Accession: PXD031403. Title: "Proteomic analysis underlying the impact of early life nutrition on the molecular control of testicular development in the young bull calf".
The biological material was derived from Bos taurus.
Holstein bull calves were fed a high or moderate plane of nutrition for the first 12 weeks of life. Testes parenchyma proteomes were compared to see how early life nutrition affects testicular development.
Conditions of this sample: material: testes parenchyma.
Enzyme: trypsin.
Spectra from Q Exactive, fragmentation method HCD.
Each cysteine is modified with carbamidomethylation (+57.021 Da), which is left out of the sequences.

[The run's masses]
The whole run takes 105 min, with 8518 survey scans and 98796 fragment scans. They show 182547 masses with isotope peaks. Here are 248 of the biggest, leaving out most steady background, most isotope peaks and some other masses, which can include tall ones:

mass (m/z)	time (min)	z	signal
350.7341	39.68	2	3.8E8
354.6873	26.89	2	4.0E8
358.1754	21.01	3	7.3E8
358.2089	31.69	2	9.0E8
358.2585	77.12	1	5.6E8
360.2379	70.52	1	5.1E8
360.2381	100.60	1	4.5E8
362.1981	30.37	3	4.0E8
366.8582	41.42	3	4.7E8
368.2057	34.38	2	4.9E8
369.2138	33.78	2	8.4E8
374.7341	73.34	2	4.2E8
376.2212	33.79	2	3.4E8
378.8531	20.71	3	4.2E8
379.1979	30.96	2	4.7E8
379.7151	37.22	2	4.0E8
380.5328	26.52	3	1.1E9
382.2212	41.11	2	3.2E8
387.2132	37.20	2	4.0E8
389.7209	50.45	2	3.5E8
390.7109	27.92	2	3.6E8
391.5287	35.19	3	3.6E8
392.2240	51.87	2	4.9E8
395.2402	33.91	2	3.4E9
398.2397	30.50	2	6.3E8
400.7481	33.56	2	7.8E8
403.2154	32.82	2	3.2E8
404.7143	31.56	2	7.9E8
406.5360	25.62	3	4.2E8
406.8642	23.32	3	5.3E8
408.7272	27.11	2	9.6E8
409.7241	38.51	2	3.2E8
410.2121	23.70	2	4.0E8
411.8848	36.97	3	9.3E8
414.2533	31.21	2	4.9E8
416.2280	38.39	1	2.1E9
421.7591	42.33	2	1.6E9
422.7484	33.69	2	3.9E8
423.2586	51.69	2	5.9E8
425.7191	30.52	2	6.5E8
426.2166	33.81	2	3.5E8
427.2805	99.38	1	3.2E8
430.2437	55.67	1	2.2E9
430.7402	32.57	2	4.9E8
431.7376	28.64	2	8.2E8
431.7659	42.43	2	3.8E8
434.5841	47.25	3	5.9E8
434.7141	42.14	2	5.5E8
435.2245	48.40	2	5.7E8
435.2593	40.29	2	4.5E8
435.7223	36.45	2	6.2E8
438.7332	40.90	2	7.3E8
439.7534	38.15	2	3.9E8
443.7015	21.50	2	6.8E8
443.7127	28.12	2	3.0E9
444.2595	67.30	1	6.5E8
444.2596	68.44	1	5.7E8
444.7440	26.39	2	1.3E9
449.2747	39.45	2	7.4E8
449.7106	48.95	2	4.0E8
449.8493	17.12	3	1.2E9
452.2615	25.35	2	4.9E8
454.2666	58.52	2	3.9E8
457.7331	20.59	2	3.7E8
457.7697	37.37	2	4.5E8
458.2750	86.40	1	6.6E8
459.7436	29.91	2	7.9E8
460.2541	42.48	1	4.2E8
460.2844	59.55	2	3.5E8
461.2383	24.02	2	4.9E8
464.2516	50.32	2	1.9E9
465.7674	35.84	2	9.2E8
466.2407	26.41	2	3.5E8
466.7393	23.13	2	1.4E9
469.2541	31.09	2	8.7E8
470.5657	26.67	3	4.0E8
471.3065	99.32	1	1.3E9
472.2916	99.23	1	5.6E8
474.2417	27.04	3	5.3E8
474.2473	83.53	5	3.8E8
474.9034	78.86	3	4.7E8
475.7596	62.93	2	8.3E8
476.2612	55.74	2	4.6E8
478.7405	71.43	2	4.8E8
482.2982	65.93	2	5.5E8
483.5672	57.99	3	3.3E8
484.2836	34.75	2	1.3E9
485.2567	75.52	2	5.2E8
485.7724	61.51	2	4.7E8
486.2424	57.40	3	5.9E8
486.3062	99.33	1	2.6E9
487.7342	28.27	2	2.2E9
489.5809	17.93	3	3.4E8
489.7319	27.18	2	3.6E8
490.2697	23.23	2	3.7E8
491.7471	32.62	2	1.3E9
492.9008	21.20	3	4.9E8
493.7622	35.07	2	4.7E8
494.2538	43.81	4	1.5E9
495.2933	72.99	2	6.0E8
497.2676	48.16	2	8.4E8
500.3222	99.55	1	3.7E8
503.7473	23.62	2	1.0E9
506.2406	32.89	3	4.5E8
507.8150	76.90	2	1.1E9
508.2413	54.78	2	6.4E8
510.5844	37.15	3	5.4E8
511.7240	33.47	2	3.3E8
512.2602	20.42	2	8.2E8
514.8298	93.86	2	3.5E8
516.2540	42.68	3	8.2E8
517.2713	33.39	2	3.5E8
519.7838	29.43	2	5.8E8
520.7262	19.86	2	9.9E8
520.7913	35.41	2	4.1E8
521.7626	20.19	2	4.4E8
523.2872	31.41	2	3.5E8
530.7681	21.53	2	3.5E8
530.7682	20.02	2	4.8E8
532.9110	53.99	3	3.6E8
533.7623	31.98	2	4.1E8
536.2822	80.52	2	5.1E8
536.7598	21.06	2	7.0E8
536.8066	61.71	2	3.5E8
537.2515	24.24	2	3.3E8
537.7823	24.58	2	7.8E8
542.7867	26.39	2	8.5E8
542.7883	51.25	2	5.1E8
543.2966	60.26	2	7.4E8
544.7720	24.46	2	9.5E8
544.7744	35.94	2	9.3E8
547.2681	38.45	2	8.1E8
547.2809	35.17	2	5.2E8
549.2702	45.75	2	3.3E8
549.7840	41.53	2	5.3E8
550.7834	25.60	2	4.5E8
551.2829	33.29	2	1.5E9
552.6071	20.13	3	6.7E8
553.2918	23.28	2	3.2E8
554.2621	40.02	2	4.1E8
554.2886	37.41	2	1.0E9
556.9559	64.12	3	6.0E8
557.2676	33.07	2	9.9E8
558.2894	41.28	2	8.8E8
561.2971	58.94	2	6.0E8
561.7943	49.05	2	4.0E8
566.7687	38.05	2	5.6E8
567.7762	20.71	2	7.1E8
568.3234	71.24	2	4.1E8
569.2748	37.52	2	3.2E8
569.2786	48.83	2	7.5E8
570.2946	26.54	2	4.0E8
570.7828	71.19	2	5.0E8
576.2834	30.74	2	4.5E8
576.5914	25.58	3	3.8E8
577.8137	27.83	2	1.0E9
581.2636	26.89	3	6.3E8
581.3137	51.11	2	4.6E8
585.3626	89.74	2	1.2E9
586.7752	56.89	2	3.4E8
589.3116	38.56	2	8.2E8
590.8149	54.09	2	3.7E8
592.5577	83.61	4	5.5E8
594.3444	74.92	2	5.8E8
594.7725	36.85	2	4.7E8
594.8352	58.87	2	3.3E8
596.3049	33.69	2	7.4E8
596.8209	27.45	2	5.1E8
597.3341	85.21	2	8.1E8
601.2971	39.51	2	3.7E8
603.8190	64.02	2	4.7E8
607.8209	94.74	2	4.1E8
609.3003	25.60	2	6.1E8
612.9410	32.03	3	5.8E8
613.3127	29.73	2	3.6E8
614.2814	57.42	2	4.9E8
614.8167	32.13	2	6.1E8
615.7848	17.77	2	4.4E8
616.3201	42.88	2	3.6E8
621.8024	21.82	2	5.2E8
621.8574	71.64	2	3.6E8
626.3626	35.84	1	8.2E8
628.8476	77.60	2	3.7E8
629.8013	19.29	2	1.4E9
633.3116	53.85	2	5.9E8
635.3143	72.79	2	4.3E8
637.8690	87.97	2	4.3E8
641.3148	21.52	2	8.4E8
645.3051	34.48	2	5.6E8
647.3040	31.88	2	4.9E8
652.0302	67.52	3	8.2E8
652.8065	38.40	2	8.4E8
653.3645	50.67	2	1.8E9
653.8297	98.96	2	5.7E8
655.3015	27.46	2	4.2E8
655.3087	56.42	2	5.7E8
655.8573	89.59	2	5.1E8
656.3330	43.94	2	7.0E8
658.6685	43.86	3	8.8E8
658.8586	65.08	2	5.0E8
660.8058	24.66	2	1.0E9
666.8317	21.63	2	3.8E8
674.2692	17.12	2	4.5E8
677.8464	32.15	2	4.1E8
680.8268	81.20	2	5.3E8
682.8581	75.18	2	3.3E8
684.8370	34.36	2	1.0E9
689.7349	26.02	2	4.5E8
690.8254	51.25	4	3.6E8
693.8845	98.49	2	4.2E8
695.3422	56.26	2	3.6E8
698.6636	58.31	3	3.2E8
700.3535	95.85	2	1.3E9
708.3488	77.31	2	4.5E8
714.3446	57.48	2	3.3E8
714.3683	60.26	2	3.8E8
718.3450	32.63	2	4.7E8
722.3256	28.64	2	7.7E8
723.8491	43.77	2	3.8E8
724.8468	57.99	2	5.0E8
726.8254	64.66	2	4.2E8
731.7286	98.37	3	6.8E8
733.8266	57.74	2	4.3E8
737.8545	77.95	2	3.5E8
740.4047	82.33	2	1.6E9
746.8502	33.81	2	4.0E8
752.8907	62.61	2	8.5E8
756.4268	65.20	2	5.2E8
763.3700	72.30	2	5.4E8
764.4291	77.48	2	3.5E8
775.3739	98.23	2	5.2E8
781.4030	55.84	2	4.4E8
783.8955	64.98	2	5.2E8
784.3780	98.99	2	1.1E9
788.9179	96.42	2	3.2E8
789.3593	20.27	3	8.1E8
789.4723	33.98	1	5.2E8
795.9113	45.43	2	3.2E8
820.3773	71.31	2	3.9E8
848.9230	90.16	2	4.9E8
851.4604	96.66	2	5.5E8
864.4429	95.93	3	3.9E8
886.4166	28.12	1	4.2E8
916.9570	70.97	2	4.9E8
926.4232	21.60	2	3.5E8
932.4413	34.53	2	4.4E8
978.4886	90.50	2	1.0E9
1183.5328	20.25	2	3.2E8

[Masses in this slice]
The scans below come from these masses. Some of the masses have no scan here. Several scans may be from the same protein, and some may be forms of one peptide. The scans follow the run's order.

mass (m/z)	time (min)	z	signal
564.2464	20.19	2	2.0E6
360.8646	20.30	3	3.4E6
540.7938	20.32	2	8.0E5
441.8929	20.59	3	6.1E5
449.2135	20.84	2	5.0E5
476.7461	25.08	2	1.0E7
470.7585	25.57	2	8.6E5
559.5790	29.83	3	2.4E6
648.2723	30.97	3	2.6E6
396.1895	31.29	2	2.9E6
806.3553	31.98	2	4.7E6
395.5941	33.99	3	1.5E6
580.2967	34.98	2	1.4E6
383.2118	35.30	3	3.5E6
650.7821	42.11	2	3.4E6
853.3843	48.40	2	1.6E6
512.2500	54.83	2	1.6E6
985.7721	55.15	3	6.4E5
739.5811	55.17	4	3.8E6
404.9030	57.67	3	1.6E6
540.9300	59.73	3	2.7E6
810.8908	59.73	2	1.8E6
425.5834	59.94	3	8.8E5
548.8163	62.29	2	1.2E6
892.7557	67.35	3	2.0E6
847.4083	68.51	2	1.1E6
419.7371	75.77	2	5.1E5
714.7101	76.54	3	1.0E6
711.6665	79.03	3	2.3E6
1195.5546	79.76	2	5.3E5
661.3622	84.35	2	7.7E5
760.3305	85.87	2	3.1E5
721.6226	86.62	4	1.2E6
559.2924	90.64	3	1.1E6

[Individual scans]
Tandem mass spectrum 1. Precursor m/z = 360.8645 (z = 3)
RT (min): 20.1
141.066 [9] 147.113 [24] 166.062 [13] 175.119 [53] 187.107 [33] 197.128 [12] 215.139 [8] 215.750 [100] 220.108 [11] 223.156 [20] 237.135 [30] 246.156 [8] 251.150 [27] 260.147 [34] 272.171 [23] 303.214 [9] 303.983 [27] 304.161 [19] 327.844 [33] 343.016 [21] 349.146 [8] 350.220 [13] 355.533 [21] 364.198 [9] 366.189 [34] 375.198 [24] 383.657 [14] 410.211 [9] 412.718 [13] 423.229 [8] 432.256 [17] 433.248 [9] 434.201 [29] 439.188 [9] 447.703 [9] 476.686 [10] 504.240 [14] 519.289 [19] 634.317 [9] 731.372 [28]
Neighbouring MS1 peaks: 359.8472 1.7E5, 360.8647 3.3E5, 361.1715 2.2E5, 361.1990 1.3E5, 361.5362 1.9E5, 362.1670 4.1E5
Top hit: VHLPDSERK
Confidence in the match: 0.99
Marked peaks: {"147.113": "y1", "237.135": "b2", "260.147": "y4(2+)", "303.214": "y2", "327.844": "y8(3+)", "350.220": "b3", "366.189": "y6(2+)", "432.256": "y3", "519.289": "y4", "634.317": "y5", "731.372": "y6"}

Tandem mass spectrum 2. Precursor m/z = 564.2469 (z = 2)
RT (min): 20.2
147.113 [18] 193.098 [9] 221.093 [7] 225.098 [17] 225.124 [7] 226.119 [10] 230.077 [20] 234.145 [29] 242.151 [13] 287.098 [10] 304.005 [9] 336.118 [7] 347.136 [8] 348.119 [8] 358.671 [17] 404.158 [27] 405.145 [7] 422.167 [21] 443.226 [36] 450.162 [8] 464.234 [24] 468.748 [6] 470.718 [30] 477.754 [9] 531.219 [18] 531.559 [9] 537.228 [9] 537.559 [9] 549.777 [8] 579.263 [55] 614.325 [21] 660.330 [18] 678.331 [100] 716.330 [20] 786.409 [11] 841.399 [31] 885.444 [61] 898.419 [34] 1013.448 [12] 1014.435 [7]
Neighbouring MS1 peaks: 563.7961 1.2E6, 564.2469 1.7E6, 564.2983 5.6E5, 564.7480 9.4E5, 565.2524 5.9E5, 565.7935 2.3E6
Top hit: GGDGYVDTESK
Confidence in the match: 0.99
Marked peaks: {"147.113": "y1", "193.098": "int GY-28", "221.093": "int GY", "230.077": "b3", "234.145": "y2", "287.098": "b4", "336.118": "int DGY", "422.167": "a5", "450.162": "b5", "464.234": "y4", "531.219": "b6-18", "579.263": "y5", "678.331": "y6", "841.399": "y7", "898.419": "y8", "1013.448": "y9"}

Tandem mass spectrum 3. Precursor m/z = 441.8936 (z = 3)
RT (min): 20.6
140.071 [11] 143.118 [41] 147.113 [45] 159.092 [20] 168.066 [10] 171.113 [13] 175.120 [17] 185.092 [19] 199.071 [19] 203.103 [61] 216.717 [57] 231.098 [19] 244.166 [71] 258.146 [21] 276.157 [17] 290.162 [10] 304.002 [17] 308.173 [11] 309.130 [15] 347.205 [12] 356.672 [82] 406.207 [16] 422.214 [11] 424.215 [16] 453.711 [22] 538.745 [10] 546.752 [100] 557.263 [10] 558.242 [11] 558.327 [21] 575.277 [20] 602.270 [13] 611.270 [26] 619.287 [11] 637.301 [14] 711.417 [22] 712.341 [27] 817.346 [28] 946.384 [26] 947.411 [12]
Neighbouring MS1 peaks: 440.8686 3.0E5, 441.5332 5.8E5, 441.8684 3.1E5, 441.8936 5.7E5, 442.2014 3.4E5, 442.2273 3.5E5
Top hit: NGHLQSESGAVPK
Confidence in the match: 0.99
Marked peaks: {"147.113": "y1", "244.166": "y2", "309.130": "b3", "422.214": "b4", "558.327": "y6", "619.287": "b6-18", "637.301": "b6"}

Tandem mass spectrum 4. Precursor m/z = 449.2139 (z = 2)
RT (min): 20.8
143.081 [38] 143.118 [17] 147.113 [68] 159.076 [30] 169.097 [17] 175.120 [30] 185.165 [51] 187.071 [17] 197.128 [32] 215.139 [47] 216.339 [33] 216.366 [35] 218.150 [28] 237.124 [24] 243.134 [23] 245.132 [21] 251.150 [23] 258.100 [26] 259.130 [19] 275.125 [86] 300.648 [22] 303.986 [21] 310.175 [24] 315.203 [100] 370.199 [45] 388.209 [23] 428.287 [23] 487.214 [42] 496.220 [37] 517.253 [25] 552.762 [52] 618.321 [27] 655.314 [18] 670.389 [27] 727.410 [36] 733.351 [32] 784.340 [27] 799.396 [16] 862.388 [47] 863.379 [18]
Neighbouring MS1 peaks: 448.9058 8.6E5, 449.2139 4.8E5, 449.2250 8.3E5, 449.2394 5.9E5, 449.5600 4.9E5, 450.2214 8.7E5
Top hit: LTEEDYK
Confidence in the match: 0.90
Marked peaks: {"147.113": "y1", "197.128": "b2-18", "215.139": "b2", "310.175": "y2", "784.340": "y6"}
Looks chimeric with: HHIETGGGQLPAK, charge 3, m/z 448.91; its peaks: y2 218.150, b2 275.125, y3 315.203, b3 388.209, y4 428.287, b4 517.253, y7 670.389, y8 727.410

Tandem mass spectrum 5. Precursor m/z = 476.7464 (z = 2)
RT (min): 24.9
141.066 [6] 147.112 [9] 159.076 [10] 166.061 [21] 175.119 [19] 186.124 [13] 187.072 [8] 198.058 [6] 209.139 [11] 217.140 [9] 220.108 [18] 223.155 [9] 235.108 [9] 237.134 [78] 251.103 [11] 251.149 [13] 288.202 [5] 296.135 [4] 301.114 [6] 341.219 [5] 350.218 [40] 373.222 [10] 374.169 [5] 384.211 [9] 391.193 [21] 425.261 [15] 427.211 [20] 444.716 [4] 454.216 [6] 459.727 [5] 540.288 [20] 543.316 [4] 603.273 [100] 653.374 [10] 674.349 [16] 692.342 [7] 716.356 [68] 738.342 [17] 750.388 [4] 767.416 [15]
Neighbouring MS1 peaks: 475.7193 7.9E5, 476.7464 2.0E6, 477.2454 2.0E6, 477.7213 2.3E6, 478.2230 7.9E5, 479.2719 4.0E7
Against scan 1, this peptide measures about 128.09 Da lighter. Recurring here: that scan's b2 and b3. Shifted by that mass: that scan's y2 to 175.119 (y1 here), y4 to 391.193 (y3 here), y6 to 603.273 (y5 here).
Top hit: VHLPDSER
Confidence in the match: 0.99
Marked peaks: {"175.119": "y1", "209.139": "a2", "223.155": "int HL-28", "237.134": "b2", "251.149": "int HL", "350.218": "b3", "374.169": "y3-17", "391.193": "y3", "427.211": "y7(2+)", "603.273": "y5", "716.356": "y6"}

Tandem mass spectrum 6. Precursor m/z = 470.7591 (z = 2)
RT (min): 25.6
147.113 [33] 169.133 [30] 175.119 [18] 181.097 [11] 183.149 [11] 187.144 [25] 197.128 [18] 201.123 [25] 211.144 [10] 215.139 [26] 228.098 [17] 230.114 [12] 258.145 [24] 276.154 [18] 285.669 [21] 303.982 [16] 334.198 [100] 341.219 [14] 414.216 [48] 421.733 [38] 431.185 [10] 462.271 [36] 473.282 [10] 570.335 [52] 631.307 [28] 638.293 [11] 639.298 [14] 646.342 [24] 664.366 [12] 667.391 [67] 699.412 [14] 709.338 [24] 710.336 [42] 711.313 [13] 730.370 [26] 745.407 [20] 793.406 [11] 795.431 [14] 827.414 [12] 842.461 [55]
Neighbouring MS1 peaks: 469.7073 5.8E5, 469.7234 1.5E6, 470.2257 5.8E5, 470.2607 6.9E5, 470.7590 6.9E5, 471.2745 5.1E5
Top hit: LPVADNPSK
Confidence in the match: 0.98
Marked peaks: {"147.113": "y1", "183.149": "a2", "211.144": "b2", "414.216": "y8(2+)", "631.307": "y6", "730.370": "y7", "827.414": "y8"}

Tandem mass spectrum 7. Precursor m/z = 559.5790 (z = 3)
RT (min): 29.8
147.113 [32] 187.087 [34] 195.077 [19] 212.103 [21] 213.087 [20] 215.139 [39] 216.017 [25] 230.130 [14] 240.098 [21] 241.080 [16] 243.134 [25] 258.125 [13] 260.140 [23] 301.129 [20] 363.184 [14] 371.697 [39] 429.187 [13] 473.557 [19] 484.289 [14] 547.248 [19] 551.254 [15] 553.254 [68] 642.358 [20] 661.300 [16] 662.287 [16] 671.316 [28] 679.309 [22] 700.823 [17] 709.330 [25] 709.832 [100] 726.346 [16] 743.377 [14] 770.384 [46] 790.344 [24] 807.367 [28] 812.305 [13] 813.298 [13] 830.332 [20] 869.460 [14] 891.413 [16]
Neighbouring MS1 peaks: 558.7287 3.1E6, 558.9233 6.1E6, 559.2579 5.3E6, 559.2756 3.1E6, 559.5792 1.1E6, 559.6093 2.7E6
Top hit: AWM(ox)EENEEGTHSLK
Confidence in the match: 0.90
Marked peaks: {"147.113": "y1", "230.130": "a2", "258.125": "b2", "484.289": "y4", "642.358": "y6"}
Looks chimeric with: LEYHQVVQQM(ox)EQK, charge 3, m/z 559.27; its peaks: b2 243.134, y4 551.254, b5 671.316, y5 679.309, b6 770.384, y6 807.367

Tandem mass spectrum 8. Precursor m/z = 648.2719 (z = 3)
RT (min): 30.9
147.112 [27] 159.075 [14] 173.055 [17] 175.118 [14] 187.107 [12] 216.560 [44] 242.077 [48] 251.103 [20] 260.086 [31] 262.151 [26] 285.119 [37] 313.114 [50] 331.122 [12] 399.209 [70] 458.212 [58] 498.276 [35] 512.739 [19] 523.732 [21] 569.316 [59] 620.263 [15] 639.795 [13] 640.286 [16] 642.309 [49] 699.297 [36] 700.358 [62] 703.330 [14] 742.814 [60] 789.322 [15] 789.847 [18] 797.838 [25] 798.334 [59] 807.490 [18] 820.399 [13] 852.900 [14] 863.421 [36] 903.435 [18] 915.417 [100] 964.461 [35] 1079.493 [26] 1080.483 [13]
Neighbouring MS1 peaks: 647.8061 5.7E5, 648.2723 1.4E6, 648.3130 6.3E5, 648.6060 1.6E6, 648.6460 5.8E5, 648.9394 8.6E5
Top hit: GDSAQSTGCDTYMAVHSR
Confidence in the match: 0.99
Marked peaks: {"159.075": "int SA", "173.055": "b2", "175.118": "y1", "242.077": "b3-18", "260.086": "b3", "262.151": "y2", "313.114": "b4-18", "331.122": "b4", "399.209": "y3", "498.276": "y4", "569.316": "y5", "620.263": "y10(2+)", "699.297": "y12(2+)", "700.358": "y6", "742.814": "y13(2+)", "797.838": "y14-18(2+)", "798.334": "y14-17(2+)", "863.421": "y7", "964.461": "y8", "1079.493": "y9"}

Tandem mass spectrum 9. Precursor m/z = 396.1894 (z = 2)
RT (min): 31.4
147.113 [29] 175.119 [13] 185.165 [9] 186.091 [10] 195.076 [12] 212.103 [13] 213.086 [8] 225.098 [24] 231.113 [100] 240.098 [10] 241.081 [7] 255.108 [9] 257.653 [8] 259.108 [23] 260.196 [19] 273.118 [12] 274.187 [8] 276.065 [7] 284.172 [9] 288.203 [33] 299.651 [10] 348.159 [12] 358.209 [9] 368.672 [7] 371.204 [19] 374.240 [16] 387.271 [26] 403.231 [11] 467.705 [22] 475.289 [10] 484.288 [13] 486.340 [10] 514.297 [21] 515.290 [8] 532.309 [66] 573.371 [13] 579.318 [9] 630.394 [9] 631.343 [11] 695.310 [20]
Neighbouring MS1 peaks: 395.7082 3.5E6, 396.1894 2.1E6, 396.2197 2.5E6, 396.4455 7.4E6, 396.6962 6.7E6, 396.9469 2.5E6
Top hit: not identified

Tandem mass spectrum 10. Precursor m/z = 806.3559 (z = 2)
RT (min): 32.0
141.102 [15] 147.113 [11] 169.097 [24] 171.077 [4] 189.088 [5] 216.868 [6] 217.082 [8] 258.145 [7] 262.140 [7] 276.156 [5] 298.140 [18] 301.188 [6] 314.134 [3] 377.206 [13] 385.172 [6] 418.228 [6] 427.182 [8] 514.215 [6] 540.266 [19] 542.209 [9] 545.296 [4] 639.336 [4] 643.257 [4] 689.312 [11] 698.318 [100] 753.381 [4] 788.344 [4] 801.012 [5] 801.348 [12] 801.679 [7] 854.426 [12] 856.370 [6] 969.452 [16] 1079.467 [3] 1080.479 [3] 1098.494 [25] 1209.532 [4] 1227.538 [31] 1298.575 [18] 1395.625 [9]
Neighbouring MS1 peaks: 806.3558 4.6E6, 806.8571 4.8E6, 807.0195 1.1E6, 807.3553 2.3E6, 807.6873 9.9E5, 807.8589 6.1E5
Top hit: TDPAEEDTNVYTEK
Confidence in the match: 0.99
Marked peaks: {"141.102": "int PA-28", "147.113": "y1", "169.097": "int PA", "189.088": "a2", "217.082": "b2", "258.145": "y2-18", "276.156": "y2", "298.140": "int PAE", "314.134": "b3", "377.206": "y3", "385.172": "b4", "427.182": "int PAEE", "514.215": "b5", "540.266": "y4", "542.209": "int PAEED", "639.336": "y5", "643.257": "b6", "689.312": "y12-18(2+)", "698.318": "y12(2+)", "753.381": "y6", "854.426": "y7", "969.452": "y8", "1080.479": "y9-18", "1098.494": "y9", "1209.532": "y10-18", "1227.538": "y10", "1298.575": "y11", "1395.625": "y12"}

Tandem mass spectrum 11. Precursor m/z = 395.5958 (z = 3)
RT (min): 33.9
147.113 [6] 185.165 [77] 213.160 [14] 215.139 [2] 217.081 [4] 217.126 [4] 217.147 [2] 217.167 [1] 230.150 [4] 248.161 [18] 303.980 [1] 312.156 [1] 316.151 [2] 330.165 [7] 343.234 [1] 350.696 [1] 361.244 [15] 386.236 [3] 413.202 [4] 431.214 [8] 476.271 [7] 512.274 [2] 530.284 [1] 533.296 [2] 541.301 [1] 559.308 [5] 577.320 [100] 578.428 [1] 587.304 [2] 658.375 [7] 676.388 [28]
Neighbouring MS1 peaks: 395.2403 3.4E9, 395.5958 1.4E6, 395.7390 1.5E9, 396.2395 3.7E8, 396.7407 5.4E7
Top hit: unknown

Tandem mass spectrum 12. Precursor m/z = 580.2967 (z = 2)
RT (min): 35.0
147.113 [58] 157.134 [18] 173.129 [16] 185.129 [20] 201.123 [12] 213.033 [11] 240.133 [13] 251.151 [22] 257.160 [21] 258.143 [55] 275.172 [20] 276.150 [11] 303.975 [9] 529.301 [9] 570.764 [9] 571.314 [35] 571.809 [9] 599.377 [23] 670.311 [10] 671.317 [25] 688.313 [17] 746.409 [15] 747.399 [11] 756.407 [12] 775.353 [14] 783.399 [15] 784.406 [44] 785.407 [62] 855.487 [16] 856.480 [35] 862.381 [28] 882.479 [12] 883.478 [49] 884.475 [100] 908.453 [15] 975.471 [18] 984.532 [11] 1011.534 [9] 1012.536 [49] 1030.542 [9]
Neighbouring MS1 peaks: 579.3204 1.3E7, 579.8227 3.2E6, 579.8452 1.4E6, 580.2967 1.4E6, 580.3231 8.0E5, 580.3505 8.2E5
Top hit: ALLSSPEGEEK
Confidence in the match: 0.99
Marked peaks: {"147.113": "y1", "157.134": "a2", "185.129": "b2", "258.143": "y2-18", "276.150": "y2", "670.311": "y6-18", "688.313": "y6", "775.353": "y7", "862.381": "y8", "975.471": "y9"}

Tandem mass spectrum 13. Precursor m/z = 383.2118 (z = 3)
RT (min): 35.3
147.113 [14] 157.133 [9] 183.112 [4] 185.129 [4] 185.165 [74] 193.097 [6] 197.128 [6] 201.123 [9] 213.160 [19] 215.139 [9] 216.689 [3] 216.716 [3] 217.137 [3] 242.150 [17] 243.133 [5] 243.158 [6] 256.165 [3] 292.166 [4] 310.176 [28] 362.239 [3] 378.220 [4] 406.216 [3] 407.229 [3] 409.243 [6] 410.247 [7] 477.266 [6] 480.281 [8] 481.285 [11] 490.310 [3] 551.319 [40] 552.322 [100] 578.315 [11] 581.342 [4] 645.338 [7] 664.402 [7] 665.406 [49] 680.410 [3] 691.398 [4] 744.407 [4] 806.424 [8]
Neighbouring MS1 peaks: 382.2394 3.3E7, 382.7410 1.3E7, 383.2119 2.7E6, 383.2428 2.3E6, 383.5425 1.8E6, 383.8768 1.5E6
Top hit: LEVDITDSKK
Confidence in the match: 0.90
Marked peaks: {"147.113": "y1", "215.139": "a2", "243.133": "b2", "362.239": "y3", "477.266": "y4", "578.315": "y5", "691.398": "y6", "806.424": "y7"}

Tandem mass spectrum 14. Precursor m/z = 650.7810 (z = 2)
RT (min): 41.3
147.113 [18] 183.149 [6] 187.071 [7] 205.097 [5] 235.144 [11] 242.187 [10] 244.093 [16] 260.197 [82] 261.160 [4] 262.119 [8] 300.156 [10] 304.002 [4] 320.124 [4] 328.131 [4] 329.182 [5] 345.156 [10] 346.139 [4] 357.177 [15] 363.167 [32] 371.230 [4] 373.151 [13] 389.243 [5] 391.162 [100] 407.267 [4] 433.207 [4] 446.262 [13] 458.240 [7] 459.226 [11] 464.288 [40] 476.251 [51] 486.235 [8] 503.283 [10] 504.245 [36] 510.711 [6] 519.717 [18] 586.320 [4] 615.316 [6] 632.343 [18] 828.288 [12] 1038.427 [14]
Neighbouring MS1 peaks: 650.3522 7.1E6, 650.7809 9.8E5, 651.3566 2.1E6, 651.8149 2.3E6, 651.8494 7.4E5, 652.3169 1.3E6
Top hit: no peptide assigned

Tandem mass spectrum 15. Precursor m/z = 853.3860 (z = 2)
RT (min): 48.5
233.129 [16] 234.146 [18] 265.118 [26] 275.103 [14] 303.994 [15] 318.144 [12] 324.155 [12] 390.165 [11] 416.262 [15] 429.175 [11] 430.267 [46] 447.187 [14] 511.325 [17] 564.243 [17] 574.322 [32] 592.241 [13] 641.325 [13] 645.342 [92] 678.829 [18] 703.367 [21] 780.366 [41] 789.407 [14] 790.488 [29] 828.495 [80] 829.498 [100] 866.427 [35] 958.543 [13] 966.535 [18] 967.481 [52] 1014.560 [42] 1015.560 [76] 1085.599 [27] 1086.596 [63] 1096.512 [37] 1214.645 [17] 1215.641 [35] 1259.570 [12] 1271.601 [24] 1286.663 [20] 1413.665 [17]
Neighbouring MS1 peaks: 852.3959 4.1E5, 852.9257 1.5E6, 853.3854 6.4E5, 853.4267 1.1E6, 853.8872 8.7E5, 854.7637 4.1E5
Top hit: EYGPYETYEGSPVSK
Confidence in the match: 0.99
Marked peaks: {"234.146": "y2", "265.118": "a2", "275.103": "b2-18", "318.144": "int YGP", "390.165": "int PYE", "429.175": "b4-18", "430.267": "y4", "447.187": "b4", "574.322": "y6", "592.241": "b5-18", "678.829": "y12(2+)", "703.367": "y7", "866.427": "y8", "967.481": "y9", "1096.512": "y10", "1259.570": "y11", "1413.665": "y13"}
Looks chimeric with: TSSGSAEAGEPTTLLQR, charge 2, m/z 852.93; its peaks: y3 416.262, y7 828.495, y9 1014.560, y10 1085.599, y11 1214.645

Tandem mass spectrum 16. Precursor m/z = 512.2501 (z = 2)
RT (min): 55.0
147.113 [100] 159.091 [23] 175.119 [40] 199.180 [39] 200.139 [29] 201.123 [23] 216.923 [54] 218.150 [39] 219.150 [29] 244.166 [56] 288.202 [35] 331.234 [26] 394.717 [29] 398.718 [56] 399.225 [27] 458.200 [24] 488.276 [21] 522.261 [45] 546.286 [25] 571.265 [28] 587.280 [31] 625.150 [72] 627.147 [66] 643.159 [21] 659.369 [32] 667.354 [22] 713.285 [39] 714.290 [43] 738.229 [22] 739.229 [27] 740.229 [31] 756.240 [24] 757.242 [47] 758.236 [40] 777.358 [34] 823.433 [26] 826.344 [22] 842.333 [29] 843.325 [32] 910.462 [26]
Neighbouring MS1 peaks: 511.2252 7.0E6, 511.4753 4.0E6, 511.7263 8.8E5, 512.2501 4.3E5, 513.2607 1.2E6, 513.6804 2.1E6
Top hit: none found

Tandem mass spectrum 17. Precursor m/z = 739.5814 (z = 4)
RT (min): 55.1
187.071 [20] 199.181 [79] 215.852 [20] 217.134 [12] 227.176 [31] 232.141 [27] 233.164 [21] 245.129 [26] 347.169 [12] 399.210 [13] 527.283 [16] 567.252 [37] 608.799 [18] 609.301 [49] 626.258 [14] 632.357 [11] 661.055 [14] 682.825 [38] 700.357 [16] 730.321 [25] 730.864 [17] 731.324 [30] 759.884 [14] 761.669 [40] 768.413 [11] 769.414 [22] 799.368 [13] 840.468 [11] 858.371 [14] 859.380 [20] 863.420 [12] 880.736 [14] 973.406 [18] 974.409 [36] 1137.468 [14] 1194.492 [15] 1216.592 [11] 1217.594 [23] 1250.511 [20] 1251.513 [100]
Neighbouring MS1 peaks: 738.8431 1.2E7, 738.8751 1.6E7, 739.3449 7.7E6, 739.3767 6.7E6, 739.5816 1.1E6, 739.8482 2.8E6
Against scan 8, this peptide measures about 1012.50 Da heavier. Shared peaks include scan 8's y3, y6 and y7.
Top hit: ADEPFIPSRGDSAQSTGCDTYMAVHSR
Confidence in the match: 0.90
Marked peaks: {"187.071": "b2", "399.210": "y3", "700.357": "y6", "761.669": "y21(3+)", "799.368": "y22(3+)", "863.420": "y7", "880.736": "y24(3+)"}

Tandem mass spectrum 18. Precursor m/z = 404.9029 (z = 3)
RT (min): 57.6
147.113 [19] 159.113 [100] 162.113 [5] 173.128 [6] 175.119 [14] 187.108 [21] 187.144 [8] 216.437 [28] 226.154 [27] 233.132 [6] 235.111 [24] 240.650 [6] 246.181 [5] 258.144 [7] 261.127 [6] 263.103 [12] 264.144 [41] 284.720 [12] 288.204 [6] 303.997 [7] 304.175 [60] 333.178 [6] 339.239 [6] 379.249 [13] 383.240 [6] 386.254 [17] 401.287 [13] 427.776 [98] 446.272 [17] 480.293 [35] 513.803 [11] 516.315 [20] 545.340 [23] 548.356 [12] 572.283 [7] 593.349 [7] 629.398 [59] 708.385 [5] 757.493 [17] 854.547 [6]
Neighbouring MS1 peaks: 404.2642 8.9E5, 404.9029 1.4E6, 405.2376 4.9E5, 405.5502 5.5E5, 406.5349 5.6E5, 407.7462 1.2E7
Top hit: SVGDPKIDLLR
Confidence in the match: 0.99
Marked peaks: {"159.113": "a2", "175.119": "y1", "187.108": "b2", "226.154": "int PK", "288.204": "y2", "339.239": "int PKI", "379.249": "y6(2+)", "401.287": "y3", "427.776": "y7(2+)", "513.803": "y9(2+)", "516.315": "y4", "629.398": "y5", "757.493": "y6", "854.547": "y7"}

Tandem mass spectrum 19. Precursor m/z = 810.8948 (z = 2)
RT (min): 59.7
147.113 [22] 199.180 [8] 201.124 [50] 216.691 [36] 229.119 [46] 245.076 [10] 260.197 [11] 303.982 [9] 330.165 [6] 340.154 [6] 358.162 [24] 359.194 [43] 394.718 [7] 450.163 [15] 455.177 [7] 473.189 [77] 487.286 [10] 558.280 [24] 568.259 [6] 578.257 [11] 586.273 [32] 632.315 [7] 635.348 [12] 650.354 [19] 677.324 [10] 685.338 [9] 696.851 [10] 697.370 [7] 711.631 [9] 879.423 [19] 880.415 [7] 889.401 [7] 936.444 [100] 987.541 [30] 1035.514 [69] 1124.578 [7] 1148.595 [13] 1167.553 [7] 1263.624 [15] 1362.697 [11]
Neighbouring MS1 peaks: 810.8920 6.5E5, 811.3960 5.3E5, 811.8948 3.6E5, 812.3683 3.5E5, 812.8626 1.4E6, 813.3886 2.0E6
Top hit: DLEDIVGGGDYKPDK
Confidence in the match: 0.99
Marked peaks: {"147.113": "y1", "201.124": "a2", "229.119": "b2", "245.076": "int ED", "330.165": "a3", "340.154": "b3-18", "358.162": "b3", "359.194": "y3", "455.177": "b4-18", "473.189": "b4", "487.286": "y4", "558.280": "a5", "568.259": "b5-18", "586.273": "b5", "632.315": "y12(2+)", "650.354": "y5", "685.338": "b6", "879.423": "y8", "936.444": "y9", "1035.514": "y10", "1148.595": "y11", "1263.624": "y12"}

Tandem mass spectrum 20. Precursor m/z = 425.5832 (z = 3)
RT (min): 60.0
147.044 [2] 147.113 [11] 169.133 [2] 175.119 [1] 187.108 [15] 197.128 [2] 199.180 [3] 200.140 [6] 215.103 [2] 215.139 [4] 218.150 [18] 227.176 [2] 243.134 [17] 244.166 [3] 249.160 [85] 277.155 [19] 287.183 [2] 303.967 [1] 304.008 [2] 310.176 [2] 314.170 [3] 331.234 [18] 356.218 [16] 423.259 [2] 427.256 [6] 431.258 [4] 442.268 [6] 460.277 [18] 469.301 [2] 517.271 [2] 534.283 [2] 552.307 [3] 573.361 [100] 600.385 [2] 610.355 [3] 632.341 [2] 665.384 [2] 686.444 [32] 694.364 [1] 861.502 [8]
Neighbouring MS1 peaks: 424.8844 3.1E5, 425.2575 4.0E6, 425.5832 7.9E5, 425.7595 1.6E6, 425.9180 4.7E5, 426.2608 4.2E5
Top hit: DVAKPVIELYK
Confidence in the match: 0.90
Marked peaks: {"147.113": "y1", "187.108": "a2", "215.103": "b2", "310.176": "y2", "423.259": "y3", "431.258": "y7(2+)", "552.307": "y4", "610.355": "b6", "665.384": "y5", "861.502": "y7"}

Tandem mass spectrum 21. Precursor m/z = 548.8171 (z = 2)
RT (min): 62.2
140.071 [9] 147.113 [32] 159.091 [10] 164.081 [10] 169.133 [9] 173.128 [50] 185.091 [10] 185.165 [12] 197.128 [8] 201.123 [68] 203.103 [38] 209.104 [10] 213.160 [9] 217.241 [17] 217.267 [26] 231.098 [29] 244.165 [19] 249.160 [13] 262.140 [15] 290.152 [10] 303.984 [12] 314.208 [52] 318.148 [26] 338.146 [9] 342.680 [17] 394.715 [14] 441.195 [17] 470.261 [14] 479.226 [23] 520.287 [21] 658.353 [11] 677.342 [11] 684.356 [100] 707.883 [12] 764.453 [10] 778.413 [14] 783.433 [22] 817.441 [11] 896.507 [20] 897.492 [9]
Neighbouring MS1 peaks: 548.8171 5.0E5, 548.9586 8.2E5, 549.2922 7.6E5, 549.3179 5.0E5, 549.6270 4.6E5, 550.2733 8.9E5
Top hit: SLLVPVDEPK
Confidence in the match: 0.99
Marked peaks: {"147.113": "y1", "169.133": "int VP-28", "173.128": "a2", "185.165": "int LV-28", "197.128": "int VP", "201.123": "b2", "213.160": "int LV", "244.165": "y2", "314.208": "b3", "342.680": "y6(2+)", "441.195": "int PVDE", "684.356": "y6", "896.507": "y8"}

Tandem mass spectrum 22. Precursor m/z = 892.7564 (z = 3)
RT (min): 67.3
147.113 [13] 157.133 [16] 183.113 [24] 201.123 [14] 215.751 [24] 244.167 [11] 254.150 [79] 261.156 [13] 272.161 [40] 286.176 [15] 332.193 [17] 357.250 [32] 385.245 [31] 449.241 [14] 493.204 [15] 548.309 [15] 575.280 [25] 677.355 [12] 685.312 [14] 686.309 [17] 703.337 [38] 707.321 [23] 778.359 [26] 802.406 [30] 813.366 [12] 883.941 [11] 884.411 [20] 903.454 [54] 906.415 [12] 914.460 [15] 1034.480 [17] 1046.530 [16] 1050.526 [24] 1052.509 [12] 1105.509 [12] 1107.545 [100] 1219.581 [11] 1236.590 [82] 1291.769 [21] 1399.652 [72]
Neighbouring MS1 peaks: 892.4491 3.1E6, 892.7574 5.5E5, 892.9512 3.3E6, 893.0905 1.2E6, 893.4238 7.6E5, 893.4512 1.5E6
Top hit: AIPETEDLQASVSETAQQASEEQSK
Confidence in the match: 0.90
Marked peaks: {"147.113": "y1", "157.133": "a2", "707.321": "y6", "778.359": "y7", "906.415": "y8", "1034.480": "y9", "1105.509": "y10"}
Looks chimeric with: VTALYEGFTVQNEANK, charge 2, m/z 892.45; its peaks: b2 201.123, y2 261.156, b3 272.161, y3 332.193, b4 385.245, b5 548.309, y5 575.280, b6 677.355, y6 703.337, y7 802.406, y8 903.454, y9 1050.526, y10 1107.545, y11 1236.590, y12 1399.652

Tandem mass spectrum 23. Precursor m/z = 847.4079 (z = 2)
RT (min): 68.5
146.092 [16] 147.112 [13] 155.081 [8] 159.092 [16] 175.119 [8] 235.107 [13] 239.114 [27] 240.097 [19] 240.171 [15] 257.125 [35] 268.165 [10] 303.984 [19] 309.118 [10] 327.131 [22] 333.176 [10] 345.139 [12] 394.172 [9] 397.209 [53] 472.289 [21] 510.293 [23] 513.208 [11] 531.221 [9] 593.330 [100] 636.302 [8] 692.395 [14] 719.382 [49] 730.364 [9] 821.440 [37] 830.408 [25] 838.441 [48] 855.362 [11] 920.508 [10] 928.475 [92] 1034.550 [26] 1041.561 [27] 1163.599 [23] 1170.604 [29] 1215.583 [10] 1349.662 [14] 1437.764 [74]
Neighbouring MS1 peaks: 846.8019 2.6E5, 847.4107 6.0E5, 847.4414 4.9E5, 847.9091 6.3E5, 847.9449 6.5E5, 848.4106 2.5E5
Top hit: ESQWENVEVPVSYK
Confidence in the match: 0.99
Marked peaks: {"147.112": "y1", "159.092": "imm. W", "327.131": "b3-18", "345.139": "b3", "397.209": "y3", "513.208": "b4-18", "531.221": "b4", "593.330": "y5", "692.395": "y6", "730.364": "y12-18(2+)", "821.440": "y7", "855.362": "b7-18", "920.508": "y8", "1034.550": "y9", "1163.599": "y10", "1349.662": "y11"}
Looks chimeric with: QQPGIELPETEPSLR, charge 2, m/z 847.44; its peaks: y1 175.119, b2 257.125, y4 472.289, y8 928.475, y9 1041.561, y10 1170.604, y13 1437.764

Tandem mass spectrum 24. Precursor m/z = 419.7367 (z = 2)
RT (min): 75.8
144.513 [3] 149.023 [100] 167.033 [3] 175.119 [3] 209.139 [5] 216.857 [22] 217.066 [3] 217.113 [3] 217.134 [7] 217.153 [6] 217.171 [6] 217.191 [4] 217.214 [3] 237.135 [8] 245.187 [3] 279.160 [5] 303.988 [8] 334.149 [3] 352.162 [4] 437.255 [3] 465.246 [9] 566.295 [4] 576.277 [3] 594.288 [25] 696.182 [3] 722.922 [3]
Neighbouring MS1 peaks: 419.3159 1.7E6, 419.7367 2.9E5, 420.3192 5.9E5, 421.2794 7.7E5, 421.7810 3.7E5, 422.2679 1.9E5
Top hit: HVDLEIL
Confidence in the match: 0.99
Marked peaks: {"209.139": "a2", "237.135": "b2", "245.187": "y2", "334.149": "b3-18", "352.162": "b3", "465.246": "b4", "566.295": "a5", "576.277": "b5-18", "594.288": "b5"}

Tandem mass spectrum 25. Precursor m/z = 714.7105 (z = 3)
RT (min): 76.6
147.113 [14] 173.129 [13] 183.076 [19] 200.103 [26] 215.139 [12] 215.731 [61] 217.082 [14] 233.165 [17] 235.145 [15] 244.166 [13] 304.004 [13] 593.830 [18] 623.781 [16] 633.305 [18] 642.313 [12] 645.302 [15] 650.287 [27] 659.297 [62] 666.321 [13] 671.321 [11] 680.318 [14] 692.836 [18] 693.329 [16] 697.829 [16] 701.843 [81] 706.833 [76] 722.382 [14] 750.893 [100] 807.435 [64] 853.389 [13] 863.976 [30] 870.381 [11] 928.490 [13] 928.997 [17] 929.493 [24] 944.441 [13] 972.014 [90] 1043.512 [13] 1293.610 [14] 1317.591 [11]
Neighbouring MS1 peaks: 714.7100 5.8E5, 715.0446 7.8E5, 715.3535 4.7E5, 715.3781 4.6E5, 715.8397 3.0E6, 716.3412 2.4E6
Top hit: AQSELLGAADEATRAEIQIR
Confidence in the match: 0.90
Marked peaks: {"183.076": "b2-17", "200.103": "b2", "593.830": "y10(2+)", "722.382": "y13(2+)", "750.893": "y14(2+)", "807.435": "y15(2+)", "863.976": "y16(2+)", "928.490": "y17(2+)", "928.997": "y17(2+) M+1", "929.493": "y17(2+) M+2", "972.014": "y18(2+)"}

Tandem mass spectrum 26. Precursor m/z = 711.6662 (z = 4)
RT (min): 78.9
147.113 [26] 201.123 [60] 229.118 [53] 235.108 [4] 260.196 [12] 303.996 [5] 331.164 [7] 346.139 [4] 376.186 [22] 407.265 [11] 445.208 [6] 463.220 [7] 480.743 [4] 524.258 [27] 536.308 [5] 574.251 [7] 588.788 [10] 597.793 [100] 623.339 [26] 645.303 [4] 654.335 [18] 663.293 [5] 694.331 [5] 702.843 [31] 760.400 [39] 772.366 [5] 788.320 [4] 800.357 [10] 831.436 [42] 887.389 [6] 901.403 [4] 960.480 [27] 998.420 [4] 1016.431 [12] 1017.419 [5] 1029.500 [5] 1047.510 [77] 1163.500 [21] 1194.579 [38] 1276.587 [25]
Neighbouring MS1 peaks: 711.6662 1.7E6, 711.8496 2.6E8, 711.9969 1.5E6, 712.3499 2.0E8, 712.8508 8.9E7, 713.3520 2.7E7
Top hit: unidentified

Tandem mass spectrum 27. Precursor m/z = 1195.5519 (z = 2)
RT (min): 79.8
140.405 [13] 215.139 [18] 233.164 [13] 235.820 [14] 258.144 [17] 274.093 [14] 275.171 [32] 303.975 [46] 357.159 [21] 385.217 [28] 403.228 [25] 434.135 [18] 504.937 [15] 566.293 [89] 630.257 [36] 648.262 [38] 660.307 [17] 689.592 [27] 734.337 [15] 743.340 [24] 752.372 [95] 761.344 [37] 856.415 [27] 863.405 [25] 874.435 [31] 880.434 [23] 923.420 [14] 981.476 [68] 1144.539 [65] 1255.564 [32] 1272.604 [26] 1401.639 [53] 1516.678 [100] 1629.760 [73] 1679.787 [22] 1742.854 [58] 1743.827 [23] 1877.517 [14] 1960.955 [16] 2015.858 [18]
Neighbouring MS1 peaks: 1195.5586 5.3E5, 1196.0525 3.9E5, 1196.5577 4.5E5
Top hit: ITCSGELLDEQYTQWYQQK
Confidence in the match: 0.99
Marked peaks: {"215.139": "b2", "258.144": "y2-17", "275.171": "y2", "357.159": "b3-18", "385.217": "y3-18", "403.228": "y3", "434.135": "int CSGE", "566.293": "y4", "630.257": "b6-18", "648.262": "b6", "743.340": "b7-18", "752.372": "y5", "761.344": "b7", "856.415": "b8-18", "863.405": "y6-17", "874.435": "b8", "880.434": "y6", "981.476": "y7", "1144.539": "y8", "1255.564": "y9-17", "1272.604": "y9", "1401.639": "y10", "1516.678": "y11", "1629.760": "y12", "1742.854": "y13"}

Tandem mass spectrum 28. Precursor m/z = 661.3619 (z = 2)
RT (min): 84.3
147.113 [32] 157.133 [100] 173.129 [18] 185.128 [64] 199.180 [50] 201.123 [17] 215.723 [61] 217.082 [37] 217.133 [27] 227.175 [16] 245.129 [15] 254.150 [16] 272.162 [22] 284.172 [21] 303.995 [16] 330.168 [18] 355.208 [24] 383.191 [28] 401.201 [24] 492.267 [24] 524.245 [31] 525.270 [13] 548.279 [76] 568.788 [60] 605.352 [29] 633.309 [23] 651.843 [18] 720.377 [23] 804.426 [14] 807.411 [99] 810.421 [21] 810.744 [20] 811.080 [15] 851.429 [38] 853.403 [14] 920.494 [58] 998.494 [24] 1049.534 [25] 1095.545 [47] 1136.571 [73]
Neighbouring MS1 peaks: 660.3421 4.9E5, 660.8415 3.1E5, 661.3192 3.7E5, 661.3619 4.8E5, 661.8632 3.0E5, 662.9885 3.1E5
Top hit: IIPFNIQDYAK
Confidence in the match: 0.90
Marked peaks: {"147.113": "y1", "199.180": "a2", "201.123": "y2-17", "227.175": "b2", "548.279": "y9(2+)", "851.429": "y7", "998.494": "y8", "1095.545": "y9"}

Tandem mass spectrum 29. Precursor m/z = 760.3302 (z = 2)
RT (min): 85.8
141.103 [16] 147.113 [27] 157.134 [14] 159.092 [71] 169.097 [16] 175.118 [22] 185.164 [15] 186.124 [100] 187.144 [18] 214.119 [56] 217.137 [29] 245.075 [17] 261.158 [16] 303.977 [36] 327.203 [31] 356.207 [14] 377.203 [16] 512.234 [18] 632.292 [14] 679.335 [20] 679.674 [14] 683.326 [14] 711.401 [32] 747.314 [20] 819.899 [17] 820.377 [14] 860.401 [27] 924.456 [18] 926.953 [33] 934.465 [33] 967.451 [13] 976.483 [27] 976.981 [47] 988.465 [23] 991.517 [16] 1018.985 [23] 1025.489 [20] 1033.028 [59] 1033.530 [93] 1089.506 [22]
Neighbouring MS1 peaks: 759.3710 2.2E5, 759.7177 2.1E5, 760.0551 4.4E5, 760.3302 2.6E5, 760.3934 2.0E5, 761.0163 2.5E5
Top hit: DEWTQLDM(ox)FYR
Confidence in the match: 0.99
Marked peaks: {"159.092": "imm. W", "175.118": "y1", "245.075": "b2", "632.292": "y4", "747.314": "y5", "860.401": "y6", "924.456": "y7-64", "988.465": "y7", "1089.506": "y8"}

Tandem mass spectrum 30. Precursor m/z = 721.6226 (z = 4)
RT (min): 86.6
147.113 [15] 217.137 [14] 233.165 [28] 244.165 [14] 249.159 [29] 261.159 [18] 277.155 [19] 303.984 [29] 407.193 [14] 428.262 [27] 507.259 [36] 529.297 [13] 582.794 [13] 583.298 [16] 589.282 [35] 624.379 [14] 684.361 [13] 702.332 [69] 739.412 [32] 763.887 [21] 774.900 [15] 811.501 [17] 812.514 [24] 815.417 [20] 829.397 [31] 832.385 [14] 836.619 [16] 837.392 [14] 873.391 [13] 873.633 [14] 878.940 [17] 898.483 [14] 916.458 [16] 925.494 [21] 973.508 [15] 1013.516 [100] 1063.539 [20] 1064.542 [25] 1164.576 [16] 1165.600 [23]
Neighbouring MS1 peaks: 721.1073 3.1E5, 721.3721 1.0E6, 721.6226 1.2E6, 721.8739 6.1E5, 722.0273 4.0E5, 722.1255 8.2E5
Top hit: RVATPVDWKN(deam)GDSVMVLPTIPEEEAK selected as M+1
Confidence in the match: 0.90
Marked peaks: {"147.113": "y1", "428.262": "b4", "507.259": "y9(2+)", "624.379": "b6", "702.332": "y6", "739.412": "b7", "763.887": "b14(2+)", "815.417": "y7", "829.397": "b15(2+)", "878.940": "b16(2+)", "916.458": "y8", "925.494": "b8", "1013.516": "y9", "1063.539": "y19-18(2+)"}

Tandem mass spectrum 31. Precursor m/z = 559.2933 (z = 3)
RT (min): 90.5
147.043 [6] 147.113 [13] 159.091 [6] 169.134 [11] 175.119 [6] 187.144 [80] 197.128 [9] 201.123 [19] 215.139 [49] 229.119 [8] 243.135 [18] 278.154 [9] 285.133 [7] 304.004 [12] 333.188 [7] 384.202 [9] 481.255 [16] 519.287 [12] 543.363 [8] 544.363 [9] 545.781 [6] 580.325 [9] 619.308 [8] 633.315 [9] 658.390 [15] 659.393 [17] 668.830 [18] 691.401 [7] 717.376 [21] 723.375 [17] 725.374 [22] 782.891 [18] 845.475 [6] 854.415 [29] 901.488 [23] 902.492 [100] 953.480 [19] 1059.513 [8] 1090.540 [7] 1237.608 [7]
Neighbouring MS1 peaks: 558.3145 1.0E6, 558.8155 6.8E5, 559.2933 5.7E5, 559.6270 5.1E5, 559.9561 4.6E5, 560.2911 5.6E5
Top hit: IEPVFHVMGFSVTGR
Confidence in the match: 0.99
Marked peaks: {"175.119": "y1", "215.139": "a2", "243.135": "b2", "333.188": "y3", "384.202": "int VFH", "481.255": "int PVFH", "519.287": "y5", "545.781": "y10(2+)", "580.325": "int PVFHV", "619.308": "y11(2+)", "717.376": "y13(2+)", "723.375": "b6", "854.415": "y8", "953.480": "b8", "1090.540": "y10", "1237.608": "y11"}

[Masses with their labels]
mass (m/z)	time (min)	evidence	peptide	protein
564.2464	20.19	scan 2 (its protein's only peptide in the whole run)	GGDGYVDTESK	SELENOW (rests on one peptide)
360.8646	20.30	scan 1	VHLPDSERK	SDC2
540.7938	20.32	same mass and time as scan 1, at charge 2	VHLPDSERK	SDC2
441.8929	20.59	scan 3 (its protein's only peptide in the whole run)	NGHLQSESGAVPK	SPAST (rests on one peptide)
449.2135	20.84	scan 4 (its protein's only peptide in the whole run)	LTEEDYK	Cationic amino acid transporter C-terminal domain-containing protein (G3X758) (rests on one peptide)
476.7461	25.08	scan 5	VHLPDSER	SDC2
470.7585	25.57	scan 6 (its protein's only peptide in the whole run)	LPVADNPSK	OBI1 (rests on one peptide)
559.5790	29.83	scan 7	AWM(ox)EENEEGTHSLK	ICAM1
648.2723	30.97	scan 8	GDSAQSTGCDTYMAVHSR	PLAC9
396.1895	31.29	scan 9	unknown	-
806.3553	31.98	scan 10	TDPAEEDTNVYTEK	SDC2
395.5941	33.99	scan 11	unknown	-
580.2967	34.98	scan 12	ALLSSPEGEEK	MYCBP2
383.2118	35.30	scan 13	LEVDITDSKK	USO1
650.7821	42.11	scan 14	unknown	-
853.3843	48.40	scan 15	EYGPYETYEGSPVSK	RRM1
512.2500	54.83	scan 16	unknown	-
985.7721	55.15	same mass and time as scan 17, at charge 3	ADEPFIPSRGDSAQSTGCDTYMAVHSR	PLAC9
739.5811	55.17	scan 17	ADEPFIPSRGDSAQSTGCDTYMAVHSR	PLAC9
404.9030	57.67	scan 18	SVGDPKIDLLR	SCARB2
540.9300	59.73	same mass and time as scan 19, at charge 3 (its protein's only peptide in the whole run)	DLEDIVGGGDYKPDK	CD99L2 (rests on one peptide)
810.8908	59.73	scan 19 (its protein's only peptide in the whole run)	DLEDIVGGGDYKPDK	CD99L2 (rests on one peptide)
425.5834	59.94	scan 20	DVAKPVIELYK	AK4
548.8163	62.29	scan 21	SLLVPVDEPK	MYCBP2
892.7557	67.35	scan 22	AIPETEDLQASVSETAQQASEEQSK	ZFAND6
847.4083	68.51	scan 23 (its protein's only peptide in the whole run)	ESQWENVEVPVSYK	ZKSCAN4 (rests on one peptide)
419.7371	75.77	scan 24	HVDLEIL	SLC30A9
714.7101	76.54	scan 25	AQSELLGAADEATRAEIQIR	ATP5F1D
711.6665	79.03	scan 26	unknown	-
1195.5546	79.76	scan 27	ITCSGELLDEQYTQWYQQK	Ig-like domain-containing protein (A0ABI0P604)
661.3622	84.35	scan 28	IIPFNIQDYAK	NAALAD2
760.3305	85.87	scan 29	DEWTQLDM(ox)FYR	AASDHPPT
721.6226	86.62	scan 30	RVATPVDWKN(deam)GDSVMVLPTIPEEEAK selected as M+1	PRDX6
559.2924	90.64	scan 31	IEPVFHVMGFSVTGR	Uncharacterized protein (F1MF76)

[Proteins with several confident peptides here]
- Scans 1, 5 and 10: 3 peptides of Syndecan-2 (SDC2, Q58DD4). These scans cover residues 113-135 of its 202 residues.
- Scans 8 and 17: 2 peptides of Placenta-specific protein 9 (PLAC9, Q2TBK3). These scans cover residues 22-48 of its 100 residues.
- Scans 12 and 21: 2 peptides of E3 ubiquitin-protein ligase MYCBP2 (MYCBP2, A0AAA9SEE8). These scans cover residues 2547-2556 and 4021-4031 of its 4771 residues.